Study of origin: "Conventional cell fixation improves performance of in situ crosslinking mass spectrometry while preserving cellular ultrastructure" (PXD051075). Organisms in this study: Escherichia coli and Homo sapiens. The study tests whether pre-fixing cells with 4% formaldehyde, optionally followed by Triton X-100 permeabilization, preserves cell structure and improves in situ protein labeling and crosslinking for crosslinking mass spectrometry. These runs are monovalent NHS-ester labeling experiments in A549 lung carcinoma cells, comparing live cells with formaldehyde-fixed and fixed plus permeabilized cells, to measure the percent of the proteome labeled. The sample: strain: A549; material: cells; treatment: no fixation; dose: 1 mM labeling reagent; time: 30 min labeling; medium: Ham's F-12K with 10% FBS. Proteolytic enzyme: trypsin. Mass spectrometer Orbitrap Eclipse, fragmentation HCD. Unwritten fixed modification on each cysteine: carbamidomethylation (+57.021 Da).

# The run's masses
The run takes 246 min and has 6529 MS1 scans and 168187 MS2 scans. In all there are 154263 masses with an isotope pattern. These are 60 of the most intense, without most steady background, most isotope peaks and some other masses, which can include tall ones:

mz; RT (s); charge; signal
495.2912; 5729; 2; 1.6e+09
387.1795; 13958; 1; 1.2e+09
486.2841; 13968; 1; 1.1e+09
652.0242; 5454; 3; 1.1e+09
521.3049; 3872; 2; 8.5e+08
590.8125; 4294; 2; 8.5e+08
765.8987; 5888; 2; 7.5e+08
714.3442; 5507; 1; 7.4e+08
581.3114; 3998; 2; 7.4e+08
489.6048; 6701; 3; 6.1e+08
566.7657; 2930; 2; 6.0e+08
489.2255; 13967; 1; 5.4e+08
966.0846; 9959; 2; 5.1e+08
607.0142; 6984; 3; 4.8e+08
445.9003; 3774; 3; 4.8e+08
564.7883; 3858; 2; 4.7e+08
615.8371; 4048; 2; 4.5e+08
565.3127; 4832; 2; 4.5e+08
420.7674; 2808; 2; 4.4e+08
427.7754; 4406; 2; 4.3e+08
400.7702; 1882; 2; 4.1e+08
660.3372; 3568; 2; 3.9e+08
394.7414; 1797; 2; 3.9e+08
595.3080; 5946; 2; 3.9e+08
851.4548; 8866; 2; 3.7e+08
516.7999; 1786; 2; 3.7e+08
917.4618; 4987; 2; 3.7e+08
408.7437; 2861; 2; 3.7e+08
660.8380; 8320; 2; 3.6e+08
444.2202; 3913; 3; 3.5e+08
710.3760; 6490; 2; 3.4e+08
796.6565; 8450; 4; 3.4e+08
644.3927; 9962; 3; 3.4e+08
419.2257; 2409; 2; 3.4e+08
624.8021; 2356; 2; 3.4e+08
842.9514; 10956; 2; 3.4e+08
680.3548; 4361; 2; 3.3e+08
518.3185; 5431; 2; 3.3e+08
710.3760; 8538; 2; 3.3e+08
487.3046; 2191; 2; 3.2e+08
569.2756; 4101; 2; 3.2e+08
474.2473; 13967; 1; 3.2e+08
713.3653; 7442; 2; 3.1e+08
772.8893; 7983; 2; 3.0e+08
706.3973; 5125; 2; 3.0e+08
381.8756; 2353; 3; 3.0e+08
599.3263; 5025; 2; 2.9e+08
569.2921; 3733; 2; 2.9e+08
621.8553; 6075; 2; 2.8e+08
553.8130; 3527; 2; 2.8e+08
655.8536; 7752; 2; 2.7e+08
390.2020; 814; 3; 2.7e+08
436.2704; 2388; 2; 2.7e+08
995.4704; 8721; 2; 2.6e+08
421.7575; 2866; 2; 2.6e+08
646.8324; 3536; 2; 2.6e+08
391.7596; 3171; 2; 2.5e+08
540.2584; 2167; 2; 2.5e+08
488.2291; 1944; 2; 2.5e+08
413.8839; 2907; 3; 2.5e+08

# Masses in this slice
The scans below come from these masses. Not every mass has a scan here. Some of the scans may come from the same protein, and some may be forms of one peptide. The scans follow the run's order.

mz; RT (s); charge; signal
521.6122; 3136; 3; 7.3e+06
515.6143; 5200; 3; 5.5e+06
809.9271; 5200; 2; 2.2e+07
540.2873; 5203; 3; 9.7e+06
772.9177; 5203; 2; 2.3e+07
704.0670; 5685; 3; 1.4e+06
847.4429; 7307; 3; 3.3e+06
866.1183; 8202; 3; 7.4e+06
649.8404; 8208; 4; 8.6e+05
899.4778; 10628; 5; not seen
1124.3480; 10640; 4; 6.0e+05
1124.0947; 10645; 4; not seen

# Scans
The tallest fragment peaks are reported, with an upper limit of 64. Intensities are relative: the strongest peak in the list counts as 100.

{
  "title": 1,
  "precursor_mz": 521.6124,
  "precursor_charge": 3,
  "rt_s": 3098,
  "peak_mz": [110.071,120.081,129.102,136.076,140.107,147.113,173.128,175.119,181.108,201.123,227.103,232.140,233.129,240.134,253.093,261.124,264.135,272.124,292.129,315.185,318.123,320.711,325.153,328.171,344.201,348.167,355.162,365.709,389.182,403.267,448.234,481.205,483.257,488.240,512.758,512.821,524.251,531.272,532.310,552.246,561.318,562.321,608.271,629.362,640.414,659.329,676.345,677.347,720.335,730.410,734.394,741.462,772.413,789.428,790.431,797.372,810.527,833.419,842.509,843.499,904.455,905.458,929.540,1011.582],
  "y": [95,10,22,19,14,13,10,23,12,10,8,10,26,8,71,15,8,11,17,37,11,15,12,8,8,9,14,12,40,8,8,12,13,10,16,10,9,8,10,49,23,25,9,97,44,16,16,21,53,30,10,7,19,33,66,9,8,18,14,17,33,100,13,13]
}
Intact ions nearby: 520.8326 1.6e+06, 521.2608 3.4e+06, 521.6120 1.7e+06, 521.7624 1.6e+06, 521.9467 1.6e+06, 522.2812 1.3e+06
Annotated peaks: 147.113 -> y1, 403.267 -> y3, 532.310 -> y4, 629.362 -> y5, 315.185 -> y5^2, 730.410 -> y6, 365.709 -> y6^2, 843.499 -> y7, 1011.582 -> y9, 261.124 -> b2, 389.182 -> b3, 552.246 -> b4, 720.335 -> b6, 833.419 -> b7, 129.102 -> y1-18, 233.129 -> a2, 524.251 -> a4, 355.162 -> int. PEQ, 483.257 -> int. PEQK, 136.076 -> Y immonium
Peptide candidates:
1) PYQYPALTPEQKK: 0.99
From: Fructose-bisphosphate aldolase A (ALDOA, P04075)
Further peaks fit a co-eluting peptide: HDLDLICR (2+), giving 175.119 -> y1, 253.093 -> b2, 448.234 -> y3, 481.205 -> b4, 561.318 -> y4, 676.345 -> y5, 789.428 -> y6, 904.455 -> y7

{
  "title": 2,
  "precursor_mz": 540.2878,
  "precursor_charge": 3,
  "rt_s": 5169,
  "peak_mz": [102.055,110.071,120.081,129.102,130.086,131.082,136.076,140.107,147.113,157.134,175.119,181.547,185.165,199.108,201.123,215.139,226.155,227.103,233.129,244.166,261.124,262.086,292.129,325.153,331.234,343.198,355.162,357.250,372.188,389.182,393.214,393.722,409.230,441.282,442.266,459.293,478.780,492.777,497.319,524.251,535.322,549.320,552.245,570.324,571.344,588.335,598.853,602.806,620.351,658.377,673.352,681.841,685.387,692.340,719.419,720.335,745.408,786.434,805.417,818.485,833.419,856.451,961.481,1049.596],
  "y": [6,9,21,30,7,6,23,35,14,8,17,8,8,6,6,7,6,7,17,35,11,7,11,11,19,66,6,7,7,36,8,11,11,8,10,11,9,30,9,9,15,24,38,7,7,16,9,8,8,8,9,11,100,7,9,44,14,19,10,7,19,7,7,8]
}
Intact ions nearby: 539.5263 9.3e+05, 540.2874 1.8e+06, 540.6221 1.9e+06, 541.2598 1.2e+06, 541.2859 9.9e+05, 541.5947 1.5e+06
Compared with scan 1, this peptide measures about 56.03 Da heavier. The peaks in common include scan 1's b2, b3, b4, b6, b7 and y1. Moved by the same mass, divided by the ion's charge: scan 1's y3 to 459.293, y4 to 588.335, y5 to 685.387, y5^2 to 343.198, y6 to 786.434.
Annotated peaks: 147.113 -> y1, 331.234 -> y2, 459.293 -> y3, 588.335 -> y4, 685.387 -> y5, 343.198 -> y5^2, 786.434 -> y6, 393.722 -> y6^2, 261.124 -> b2, 389.182 -> b3, 552.245 -> b4, 720.335 -> b6, 833.419 -> b7, 129.102 -> y1-18, 130.086 -> y1-17, 441.282 -> y3-18, 442.266 -> y3-17, 570.324 -> y4-18, 1049.596 -> y9-18, 233.129 -> a2, 524.251 -> a4, 692.340 -> a6, 199.108 -> int. TP, 215.139 -> int. LT, 227.103 -> int. PE, 292.129 -> int. YQ, 355.162 -> int. PEQ, 102.055 -> E immonium, 136.076 -> Y immonium
Peptide candidates:
1) PYQYPALTPEQK[+56.0262]K: 0.90
From: Fructose-bisphosphate aldolase A (ALDOA, P04075)

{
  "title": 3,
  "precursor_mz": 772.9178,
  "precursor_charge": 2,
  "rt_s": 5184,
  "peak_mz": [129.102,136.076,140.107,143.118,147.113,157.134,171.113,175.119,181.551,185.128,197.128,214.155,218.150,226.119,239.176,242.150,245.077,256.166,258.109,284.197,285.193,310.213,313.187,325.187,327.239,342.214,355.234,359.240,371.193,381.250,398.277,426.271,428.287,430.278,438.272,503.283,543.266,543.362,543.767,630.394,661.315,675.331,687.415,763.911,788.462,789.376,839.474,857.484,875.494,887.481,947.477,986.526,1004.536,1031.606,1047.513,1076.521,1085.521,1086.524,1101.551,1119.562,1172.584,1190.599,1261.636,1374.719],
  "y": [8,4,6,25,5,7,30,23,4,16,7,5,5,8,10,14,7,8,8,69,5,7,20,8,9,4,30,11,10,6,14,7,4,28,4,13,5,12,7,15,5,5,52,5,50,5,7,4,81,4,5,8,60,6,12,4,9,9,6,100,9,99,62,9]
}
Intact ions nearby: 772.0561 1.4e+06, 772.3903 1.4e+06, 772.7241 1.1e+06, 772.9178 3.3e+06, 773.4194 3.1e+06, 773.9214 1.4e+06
Annotated peaks: 175.119 -> y1, 359.240 -> y2, 430.278 -> y3, 543.362 -> y4, 630.394 -> y5, 687.415 -> y6, 788.462 -> y7, 875.494 -> y8, 1004.536 -> y9, 1119.562 -> y10, 1190.599 -> y11, 1261.636 -> y12, 1374.719 -> y13, 171.113 -> b2, 284.197 -> b3, 355.234 -> b4, 426.271 -> b5, 342.214 -> y2-17, 857.484 -> y8-18, 986.526 -> y9-18, 1101.551 -> y10-18, 1172.584 -> y11-18, 143.118 -> a2, 327.239 -> a4, 398.277 -> a5, 763.911 -> parent-18^2, 157.134 -> int. LA-28, 185.128 -> int. LA, 245.077 -> int. DE, 256.166 -> int. AK[+56.0262], 258.109 -> int. AAD, 371.193 -> int. LAAD
Peptide candidates:
1) GILAADESTGSIAK[+56.0262]R: 0.90
From: Fructose-bisphosphate aldolase A (ALDOA, P04075)

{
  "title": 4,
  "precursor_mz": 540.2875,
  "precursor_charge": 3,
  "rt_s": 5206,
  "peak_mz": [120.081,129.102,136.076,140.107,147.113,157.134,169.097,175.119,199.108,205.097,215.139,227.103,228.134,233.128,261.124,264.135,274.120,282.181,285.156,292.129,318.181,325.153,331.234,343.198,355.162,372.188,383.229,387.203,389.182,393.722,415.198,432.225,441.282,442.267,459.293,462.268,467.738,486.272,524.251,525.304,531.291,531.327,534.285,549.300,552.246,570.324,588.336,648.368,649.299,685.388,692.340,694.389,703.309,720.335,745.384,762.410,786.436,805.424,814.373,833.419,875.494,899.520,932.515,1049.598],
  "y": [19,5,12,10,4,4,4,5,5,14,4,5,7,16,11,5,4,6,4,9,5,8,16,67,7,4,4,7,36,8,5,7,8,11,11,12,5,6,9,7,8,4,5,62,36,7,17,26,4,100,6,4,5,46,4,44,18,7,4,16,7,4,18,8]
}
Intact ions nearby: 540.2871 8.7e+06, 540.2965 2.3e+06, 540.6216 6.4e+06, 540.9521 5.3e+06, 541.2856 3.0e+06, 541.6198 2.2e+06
The same precursor as scan 2. The peaks in common include that scan's y1, y2, y3, y4, y5, y5^2, y6 and y6^2.
Annotated peaks: 147.113 -> y1, 331.234 -> y2, 459.293 -> y3, 588.336 -> y4, 685.388 -> y5, 343.198 -> y5^2, 786.436 -> y6, 393.722 -> y6^2, 899.520 -> y7, 261.124 -> b2, 389.182 -> b3, 552.246 -> b4, 649.299 -> b5, 720.335 -> b6, 833.419 -> b7, 129.102 -> y1-18, 441.282 -> y3-18, 442.267 -> y3-17, 570.324 -> y4-18, 1049.598 -> y9-18, 525.304 -> y9-18^2, 703.309 -> b6-17, 233.128 -> a2, 524.251 -> a4, 692.340 -> a6, 805.424 -> a7, 534.285 -> parent-18^3, 169.097 -> int. PA, 199.108 -> int. TP, 215.139 -> int. LT, 227.103 -> int. PE, 264.135 -> int. YQ-28, 282.181 -> int. PAL, 292.129 -> int. YQ, 355.162 -> int. PEQ, 383.229 -> int. PALT, 136.076 -> Y immonium
Peptide candidates:
1) PYQYPALTPEQK[+56.0262]K: 0.90
From: Fructose-bisphosphate aldolase A (ALDOA, P04075)

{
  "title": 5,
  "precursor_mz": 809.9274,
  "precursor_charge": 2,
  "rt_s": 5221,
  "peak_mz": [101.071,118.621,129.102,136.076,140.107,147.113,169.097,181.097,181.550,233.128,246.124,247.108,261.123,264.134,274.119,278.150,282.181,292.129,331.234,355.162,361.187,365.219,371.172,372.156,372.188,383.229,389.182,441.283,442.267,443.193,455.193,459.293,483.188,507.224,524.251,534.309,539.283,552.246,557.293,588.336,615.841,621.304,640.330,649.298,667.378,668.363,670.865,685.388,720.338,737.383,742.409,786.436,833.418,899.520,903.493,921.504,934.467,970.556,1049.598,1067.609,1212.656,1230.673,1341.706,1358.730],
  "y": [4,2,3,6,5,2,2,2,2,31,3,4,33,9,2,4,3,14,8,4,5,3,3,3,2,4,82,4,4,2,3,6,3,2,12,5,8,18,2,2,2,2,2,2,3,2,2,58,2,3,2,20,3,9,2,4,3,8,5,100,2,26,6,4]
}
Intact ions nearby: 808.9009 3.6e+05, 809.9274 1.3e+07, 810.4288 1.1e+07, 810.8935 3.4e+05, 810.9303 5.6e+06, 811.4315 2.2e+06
Same neutral mass as scan 4, in a different charge state and at about the same time. The peaks in common include that scan's b7, y1, y2, y3, y4, y5, y6 and y7.
Annotated peaks: 147.113 -> y1, 331.234 -> y2, 459.293 -> y3, 588.336 -> y4, 685.388 -> y5, 786.436 -> y6, 899.520 -> y7, 970.556 -> y8, 1067.609 -> y9, 534.309 -> y9^2, 1230.673 -> y10, 615.841 -> y10^2, 1358.730 -> y11, 261.123 -> b2, 389.182 -> b3, 552.246 -> b4, 649.298 -> b5, 720.338 -> b6, 833.418 -> b7, 934.467 -> b8, 129.102 -> y1-18, 441.283 -> y3-18, 442.267 -> y3-17, 667.378 -> y5-18, 668.363 -> y5-17, 1049.598 -> y9-18, 1212.656 -> y10-18, 1341.706 -> y11-17, 670.865 -> y11-18^2, 371.172 -> b3-18, 372.156 -> b3-17, 233.128 -> a2, 361.187 -> a3, 524.251 -> a4, 621.304 -> a5, 169.097 -> int. PA, 264.134 -> int. YQ-28, 282.181 -> int. PAL, 292.129 -> int. YQ, 355.162 -> int. PEQ, 383.229 -> int. PALT, 455.193 -> int. YQY, 539.283 -> int. PEQK[+56.0262], 101.071 -> Q immonium, 136.076 -> Y immonium
Peptide candidates:
1) PYQYPALTPEQK[+56.0262]K: 0.90
From: Fructose-bisphosphate aldolase A (ALDOA, P04075)

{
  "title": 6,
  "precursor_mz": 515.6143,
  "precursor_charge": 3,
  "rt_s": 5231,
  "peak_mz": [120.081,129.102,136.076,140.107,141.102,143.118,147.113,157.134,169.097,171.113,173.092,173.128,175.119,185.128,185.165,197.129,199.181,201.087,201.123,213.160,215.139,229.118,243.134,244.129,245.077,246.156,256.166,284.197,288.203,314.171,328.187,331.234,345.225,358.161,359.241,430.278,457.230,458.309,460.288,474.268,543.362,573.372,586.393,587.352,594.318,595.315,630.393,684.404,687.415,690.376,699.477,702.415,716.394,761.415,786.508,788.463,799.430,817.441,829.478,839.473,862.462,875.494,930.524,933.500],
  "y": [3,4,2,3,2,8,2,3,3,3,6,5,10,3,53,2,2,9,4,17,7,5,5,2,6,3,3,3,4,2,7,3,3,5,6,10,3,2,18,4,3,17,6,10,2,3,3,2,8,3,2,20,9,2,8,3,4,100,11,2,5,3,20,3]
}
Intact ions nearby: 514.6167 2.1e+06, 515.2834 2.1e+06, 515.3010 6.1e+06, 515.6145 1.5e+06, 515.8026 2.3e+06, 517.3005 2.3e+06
Annotated peaks: 175.119 -> y1, 359.241 -> y2, 430.278 -> y3, 543.362 -> y4, 630.393 -> y5, 687.415 -> y6, 788.463 -> y7, 875.494 -> y8, 171.113 -> b2, 284.197 -> b3, 143.118 -> a2
Peptide candidates:
1) GILAADESTGSIAK[+56.0262]R: 0.40
From: Fructose-bisphosphate aldolase A (ALDOA, P04075), if the peptide is right

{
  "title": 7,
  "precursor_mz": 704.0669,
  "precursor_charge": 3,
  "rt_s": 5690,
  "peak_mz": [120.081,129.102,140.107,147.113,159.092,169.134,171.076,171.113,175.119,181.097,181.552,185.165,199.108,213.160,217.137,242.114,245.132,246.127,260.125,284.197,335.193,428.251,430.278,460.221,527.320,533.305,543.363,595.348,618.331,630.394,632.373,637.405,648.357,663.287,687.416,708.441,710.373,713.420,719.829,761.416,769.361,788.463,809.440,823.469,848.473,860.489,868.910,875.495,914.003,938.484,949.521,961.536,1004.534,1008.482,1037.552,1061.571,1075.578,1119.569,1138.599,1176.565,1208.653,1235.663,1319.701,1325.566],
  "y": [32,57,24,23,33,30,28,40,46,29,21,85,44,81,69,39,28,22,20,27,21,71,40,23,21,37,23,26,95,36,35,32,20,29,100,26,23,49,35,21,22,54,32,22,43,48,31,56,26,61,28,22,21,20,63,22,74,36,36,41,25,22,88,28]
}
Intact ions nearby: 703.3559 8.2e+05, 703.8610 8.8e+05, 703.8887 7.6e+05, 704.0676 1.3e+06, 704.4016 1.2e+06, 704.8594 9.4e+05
Compared with scan 3, this peptide measures about 565.36 Da heavier. Recurring here: that scan's y3, y4, y5, y6, y7, y8, y9 and y10.
Annotated peaks: 175.119 -> y1, 430.278 -> y3, 543.363 -> y4, 630.394 -> y5, 687.416 -> y6, 788.463 -> y7, 875.495 -> y8, 1004.534 -> y9, 1119.569 -> y10, 914.003 -> y18^2, 949.521 -> y19^2, 213.160 -> b2, 284.197 -> b3, 185.165 -> a2
Peptide candidates:
1) IVAPGKGILAADESTGSIAK[+56.0262]R: 0.90
From: Fructose-bisphosphate aldolase A (ALDOA, P04075)

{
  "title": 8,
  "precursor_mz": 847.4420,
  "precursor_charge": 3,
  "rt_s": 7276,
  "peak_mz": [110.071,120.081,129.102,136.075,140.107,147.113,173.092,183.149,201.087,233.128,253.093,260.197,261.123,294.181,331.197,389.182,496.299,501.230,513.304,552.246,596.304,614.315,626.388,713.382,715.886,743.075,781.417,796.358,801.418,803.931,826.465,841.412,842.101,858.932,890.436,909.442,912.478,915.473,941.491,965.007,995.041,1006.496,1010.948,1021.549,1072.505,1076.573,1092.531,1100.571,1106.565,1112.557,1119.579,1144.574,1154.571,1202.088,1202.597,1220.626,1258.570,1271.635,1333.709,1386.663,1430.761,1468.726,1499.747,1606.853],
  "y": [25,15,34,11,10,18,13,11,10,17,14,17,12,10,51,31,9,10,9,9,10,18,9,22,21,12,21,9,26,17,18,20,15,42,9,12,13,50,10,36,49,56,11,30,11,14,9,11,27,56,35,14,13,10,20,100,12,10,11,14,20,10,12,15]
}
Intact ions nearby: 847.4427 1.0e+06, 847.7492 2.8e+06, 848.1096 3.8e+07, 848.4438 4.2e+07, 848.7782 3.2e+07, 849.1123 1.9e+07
Annotated peaks: 496.299 -> y4, 1606.853 -> y13, 803.931 -> y13^2, 995.041 -> y17^2, 1076.573 -> y18^2, 261.123 -> b2, 389.182 -> b3, 552.246 -> b4, 1106.565 -> b19-17^2, 233.128 -> a2, 110.071 -> H immonium, 136.075 -> Y immonium
Peptide candidates:
1) PYQYPALTPEQK[+56.0262]KELSDIAHR: 0.25
2) PYQYPALTPEQKK[+56.0262]ELSDIAHR: 0.10
Localization is not certain.
From: Fructose-bisphosphate aldolase A (ALDOA, P04075), if the peptide is right

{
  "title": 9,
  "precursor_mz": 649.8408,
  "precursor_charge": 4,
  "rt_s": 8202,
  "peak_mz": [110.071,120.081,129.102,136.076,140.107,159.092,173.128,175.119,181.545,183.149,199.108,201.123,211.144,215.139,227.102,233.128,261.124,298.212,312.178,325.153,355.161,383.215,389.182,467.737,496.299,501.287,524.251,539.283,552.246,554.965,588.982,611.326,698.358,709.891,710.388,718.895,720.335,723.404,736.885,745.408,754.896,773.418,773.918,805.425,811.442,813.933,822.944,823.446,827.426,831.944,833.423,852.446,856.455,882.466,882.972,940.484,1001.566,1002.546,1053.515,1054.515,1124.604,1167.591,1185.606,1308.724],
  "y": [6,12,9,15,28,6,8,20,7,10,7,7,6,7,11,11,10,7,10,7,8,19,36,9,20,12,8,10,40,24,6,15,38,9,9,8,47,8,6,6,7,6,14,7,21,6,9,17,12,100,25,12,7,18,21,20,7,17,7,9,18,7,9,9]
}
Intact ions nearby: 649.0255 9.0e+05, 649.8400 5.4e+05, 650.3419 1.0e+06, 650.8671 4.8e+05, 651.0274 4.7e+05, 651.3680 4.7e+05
Relative to scan 2, the neutral mass is about 977.49 Da heavier. The peaks in common include that scan's b2, b3, b4, b6 and b7. Shifted by that mass, divided by the ion's charge: that scan's y1 to 1124.604 (y9 here), y2 to 1308.724 (y10 here), y5^2 to 831.944 (y13^2 here), y6^2 to 882.466 (y14^2 here).
Annotated peaks: 175.119 -> y1, 312.178 -> y2, 383.215 -> y3, 496.299 -> y4, 611.326 -> y5, 698.358 -> y6, 811.442 -> y7, 940.484 -> y8, 1124.604 -> y9, 1308.724 -> y10, 718.895 -> y11^2, 831.944 -> y13^2, 554.965 -> y13^3, 882.466 -> y14^2, 261.124 -> b2, 389.182 -> b3, 552.246 -> b4, 720.335 -> b6, 833.423 -> b7, 709.891 -> y11-18^2, 710.388 -> y11-17^2, 822.944 -> y13-18^2, 233.128 -> a2, 524.251 -> a4, 805.425 -> a7, 173.128 -> int. LS-28, 199.108 -> int. TP, 201.123 -> int. LS, 215.139 -> int. LT, 227.102 -> int. PE, 355.161 -> int. PEQ, 539.283 -> int. PEQK[+56.0262], 723.404 -> int. PEQK[+56.0262]K[+56.0262], 852.446 -> int. PEQK[+56.0262]K[+56.0262]E, 110.071 -> H immonium, 136.076 -> Y immonium, 823.446 -> y13-18^2 iso1, 882.972 -> y14^2 iso1
Peptide candidates:
1) PYQYPALTPEQK[+56.0262]K[+56.0262]ELSDIAHR: 0.90
From: Fructose-bisphosphate aldolase A (ALDOA, P04075)

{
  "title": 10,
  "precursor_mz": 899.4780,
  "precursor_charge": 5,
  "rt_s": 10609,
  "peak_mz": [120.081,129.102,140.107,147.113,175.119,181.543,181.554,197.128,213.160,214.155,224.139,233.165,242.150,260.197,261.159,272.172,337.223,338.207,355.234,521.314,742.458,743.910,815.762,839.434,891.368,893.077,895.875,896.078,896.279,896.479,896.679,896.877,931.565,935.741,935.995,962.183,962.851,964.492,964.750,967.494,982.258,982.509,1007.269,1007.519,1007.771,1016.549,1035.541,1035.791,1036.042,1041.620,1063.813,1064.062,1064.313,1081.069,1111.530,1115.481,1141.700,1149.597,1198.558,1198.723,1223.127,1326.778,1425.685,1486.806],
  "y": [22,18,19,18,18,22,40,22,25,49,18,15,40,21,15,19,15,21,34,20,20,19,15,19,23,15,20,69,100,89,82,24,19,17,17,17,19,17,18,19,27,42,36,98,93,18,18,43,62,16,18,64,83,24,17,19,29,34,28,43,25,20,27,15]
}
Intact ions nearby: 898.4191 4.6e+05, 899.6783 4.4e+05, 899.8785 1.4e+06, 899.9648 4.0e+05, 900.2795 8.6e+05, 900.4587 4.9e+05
Annotated peaks: 147.113 -> y1, 260.197 -> y2, 1041.620 -> y9, 521.314 -> y9^2, 1016.549 -> y17^2, 1081.069 -> y18^2, 1149.597 -> y19^2, 1223.127 -> y20^2, 815.762 -> y20^3, 962.183 -> y25^3, 242.150 -> b2, 355.234 -> b3, 129.102 -> y1-18, 224.139 -> b2-18, 337.223 -> b3-18, 338.207 -> b3-17, 214.155 -> a2, 895.875 -> parent-18^5, 896.078 -> parent-17^5, 120.081 -> F immonium, 896.279 -> parent-17^5 iso1, 896.479 -> parent-17^5 iso2, 896.679 -> parent-17^5 iso3
Peptide candidates:
1) QLLLTADDRVNPCIGGVILFHETLYQK[+56.0262]ADDGRPFPQVIK: 0.25
From: Fructose-bisphosphate aldolase A (ALDOA, P04075), if the peptide is right

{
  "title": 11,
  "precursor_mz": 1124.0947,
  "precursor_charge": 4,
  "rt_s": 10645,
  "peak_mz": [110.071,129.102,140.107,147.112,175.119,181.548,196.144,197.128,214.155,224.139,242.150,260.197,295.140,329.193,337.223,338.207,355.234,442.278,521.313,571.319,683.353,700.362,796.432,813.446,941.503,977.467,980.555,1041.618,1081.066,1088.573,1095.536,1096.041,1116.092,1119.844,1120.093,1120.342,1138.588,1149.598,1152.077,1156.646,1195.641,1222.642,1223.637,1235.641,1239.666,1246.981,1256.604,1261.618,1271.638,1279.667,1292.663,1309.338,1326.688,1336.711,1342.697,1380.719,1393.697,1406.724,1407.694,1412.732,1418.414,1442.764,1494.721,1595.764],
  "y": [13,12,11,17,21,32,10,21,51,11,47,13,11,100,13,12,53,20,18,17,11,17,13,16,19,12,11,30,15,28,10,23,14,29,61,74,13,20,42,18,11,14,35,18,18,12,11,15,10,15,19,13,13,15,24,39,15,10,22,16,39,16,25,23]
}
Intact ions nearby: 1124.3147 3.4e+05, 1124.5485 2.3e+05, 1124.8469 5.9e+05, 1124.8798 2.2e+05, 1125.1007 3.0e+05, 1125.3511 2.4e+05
Annotated peaks: 147.112 -> y1, 260.197 -> y2, 1041.618 -> y9, 521.313 -> y9^2, 1156.646 -> y10, 1342.697 -> y12, 1081.066 -> y18^2, 1149.598 -> y19^2, 1279.667 -> y21^2, 1442.764 -> y25^2, 1246.981 -> y32^3, 242.150 -> b2, 355.234 -> b3, 1239.666 -> b11, 1336.711 -> b12, 129.102 -> y1-18, 224.139 -> b2-18, 337.223 -> b3-18, 338.207 -> b3-17, 214.155 -> a2, 1119.844 -> parent-17^4, 110.071 -> H immonium, 1120.093 -> parent-17^4 iso1, 1120.342 -> parent-17^4 iso2
Peptide candidates:
1) QLLLTADDRVNPCIGGVILFHETLYQK[+56.0262]ADDGRPFPQVIK: 0.35
From: Fructose-bisphosphate aldolase A (ALDOA, P04075), if the peptide is right

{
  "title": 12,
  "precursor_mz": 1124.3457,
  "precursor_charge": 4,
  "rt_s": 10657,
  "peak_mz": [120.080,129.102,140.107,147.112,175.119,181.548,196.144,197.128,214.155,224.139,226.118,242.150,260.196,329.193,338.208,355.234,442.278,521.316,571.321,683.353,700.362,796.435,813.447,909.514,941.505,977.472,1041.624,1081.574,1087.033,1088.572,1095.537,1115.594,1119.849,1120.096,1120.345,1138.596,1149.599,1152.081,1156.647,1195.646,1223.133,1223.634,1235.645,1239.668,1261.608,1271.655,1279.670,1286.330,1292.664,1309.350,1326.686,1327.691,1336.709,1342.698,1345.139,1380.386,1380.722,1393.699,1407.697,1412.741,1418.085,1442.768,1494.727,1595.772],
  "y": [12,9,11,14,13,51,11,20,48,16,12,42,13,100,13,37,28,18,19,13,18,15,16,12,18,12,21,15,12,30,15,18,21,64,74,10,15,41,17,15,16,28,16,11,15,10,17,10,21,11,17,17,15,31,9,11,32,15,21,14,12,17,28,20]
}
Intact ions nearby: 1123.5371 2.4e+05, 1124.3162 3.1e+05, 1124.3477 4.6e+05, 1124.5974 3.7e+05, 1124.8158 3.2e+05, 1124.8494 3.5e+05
Annotated peaks: 147.112 -> y1, 260.196 -> y2, 1041.624 -> y9, 521.316 -> y9^2, 1156.647 -> y10, 1271.655 -> y11, 1342.698 -> y12, 1149.599 -> y19^2, 1223.133 -> y20^2, 1279.670 -> y21^2, 1442.768 -> y25^2, 1380.386 -> y36^3, 1418.085 -> y37^3, 242.150 -> b2, 355.234 -> b3, 1239.668 -> b11, 1336.709 -> b12, 129.102 -> y1-18, 1327.691 -> y22-17^2, 224.139 -> b2-18, 338.208 -> b3-17, 214.155 -> a2, 1119.849 -> parent-17^4, 120.080 -> F immonium, 1120.096 -> parent-17^4 iso1, 1120.345 -> parent-17^4 iso2, 1223.634 -> y20^2 iso1, 1380.722 -> y36^3 iso1
Peptide candidates:
1) QLLLTADDRVNPCIGGVILFHETLYQK[+56.0262]ADDGRPFPQVIK isolated at M+1: 0.40
From: Fructose-bisphosphate aldolase A (ALDOA, P04075), if the peptide is right

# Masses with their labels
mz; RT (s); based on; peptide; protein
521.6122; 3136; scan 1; PYQYPALTPEQKK; ALDOA
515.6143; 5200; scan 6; GILAADESTGSIAK[+56.0262]R (only a guess); ALDOA, if the peptide is right
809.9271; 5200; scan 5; PYQYPALTPEQK[+56.0262]K; ALDOA
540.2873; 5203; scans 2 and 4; PYQYPALTPEQK[+56.0262]K; ALDOA
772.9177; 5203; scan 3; GILAADESTGSIAK[+56.0262]R; ALDOA
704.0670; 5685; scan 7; IVAPGKGILAADESTGSIAK[+56.0262]R; ALDOA
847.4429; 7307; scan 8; PYQYPALTPEQK[+56.0262]KELSDIAHR (only a guess); ALDOA, if the peptide is right
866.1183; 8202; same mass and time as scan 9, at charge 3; PYQYPALTPEQK[+56.0262]K[+56.0262]ELSDIAHR; ALDOA
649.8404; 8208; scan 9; PYQYPALTPEQK[+56.0262]K[+56.0262]ELSDIAHR; ALDOA
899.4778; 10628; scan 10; QLLLTADDRVNPCIGGVILFHETLYQK[+56.0262]ADDGRPFPQVIK (only a guess); ALDOA, if the peptide is right
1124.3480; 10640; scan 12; QLLLTADDRVNPCIGGVILFHETLYQK[+56.0262]ADDGRPFPQVIK isolated at M+1 (only a guess); ALDOA, if the peptide is right
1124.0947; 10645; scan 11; QLLLTADDRVNPCIGGVILFHETLYQK[+56.0262]ADDGRPFPQVIK (only a guess); ALDOA, if the peptide is right

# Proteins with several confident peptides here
- Scans 1, 2, 3, 4, 5, 7 and 9: 4 peptides of Fructose-bisphosphate aldolase A (ALDOA, P04075). These scans cover residues 2-43 of its 364 residues. Scans 6, 8, 10, 11 and 12 may belong here too.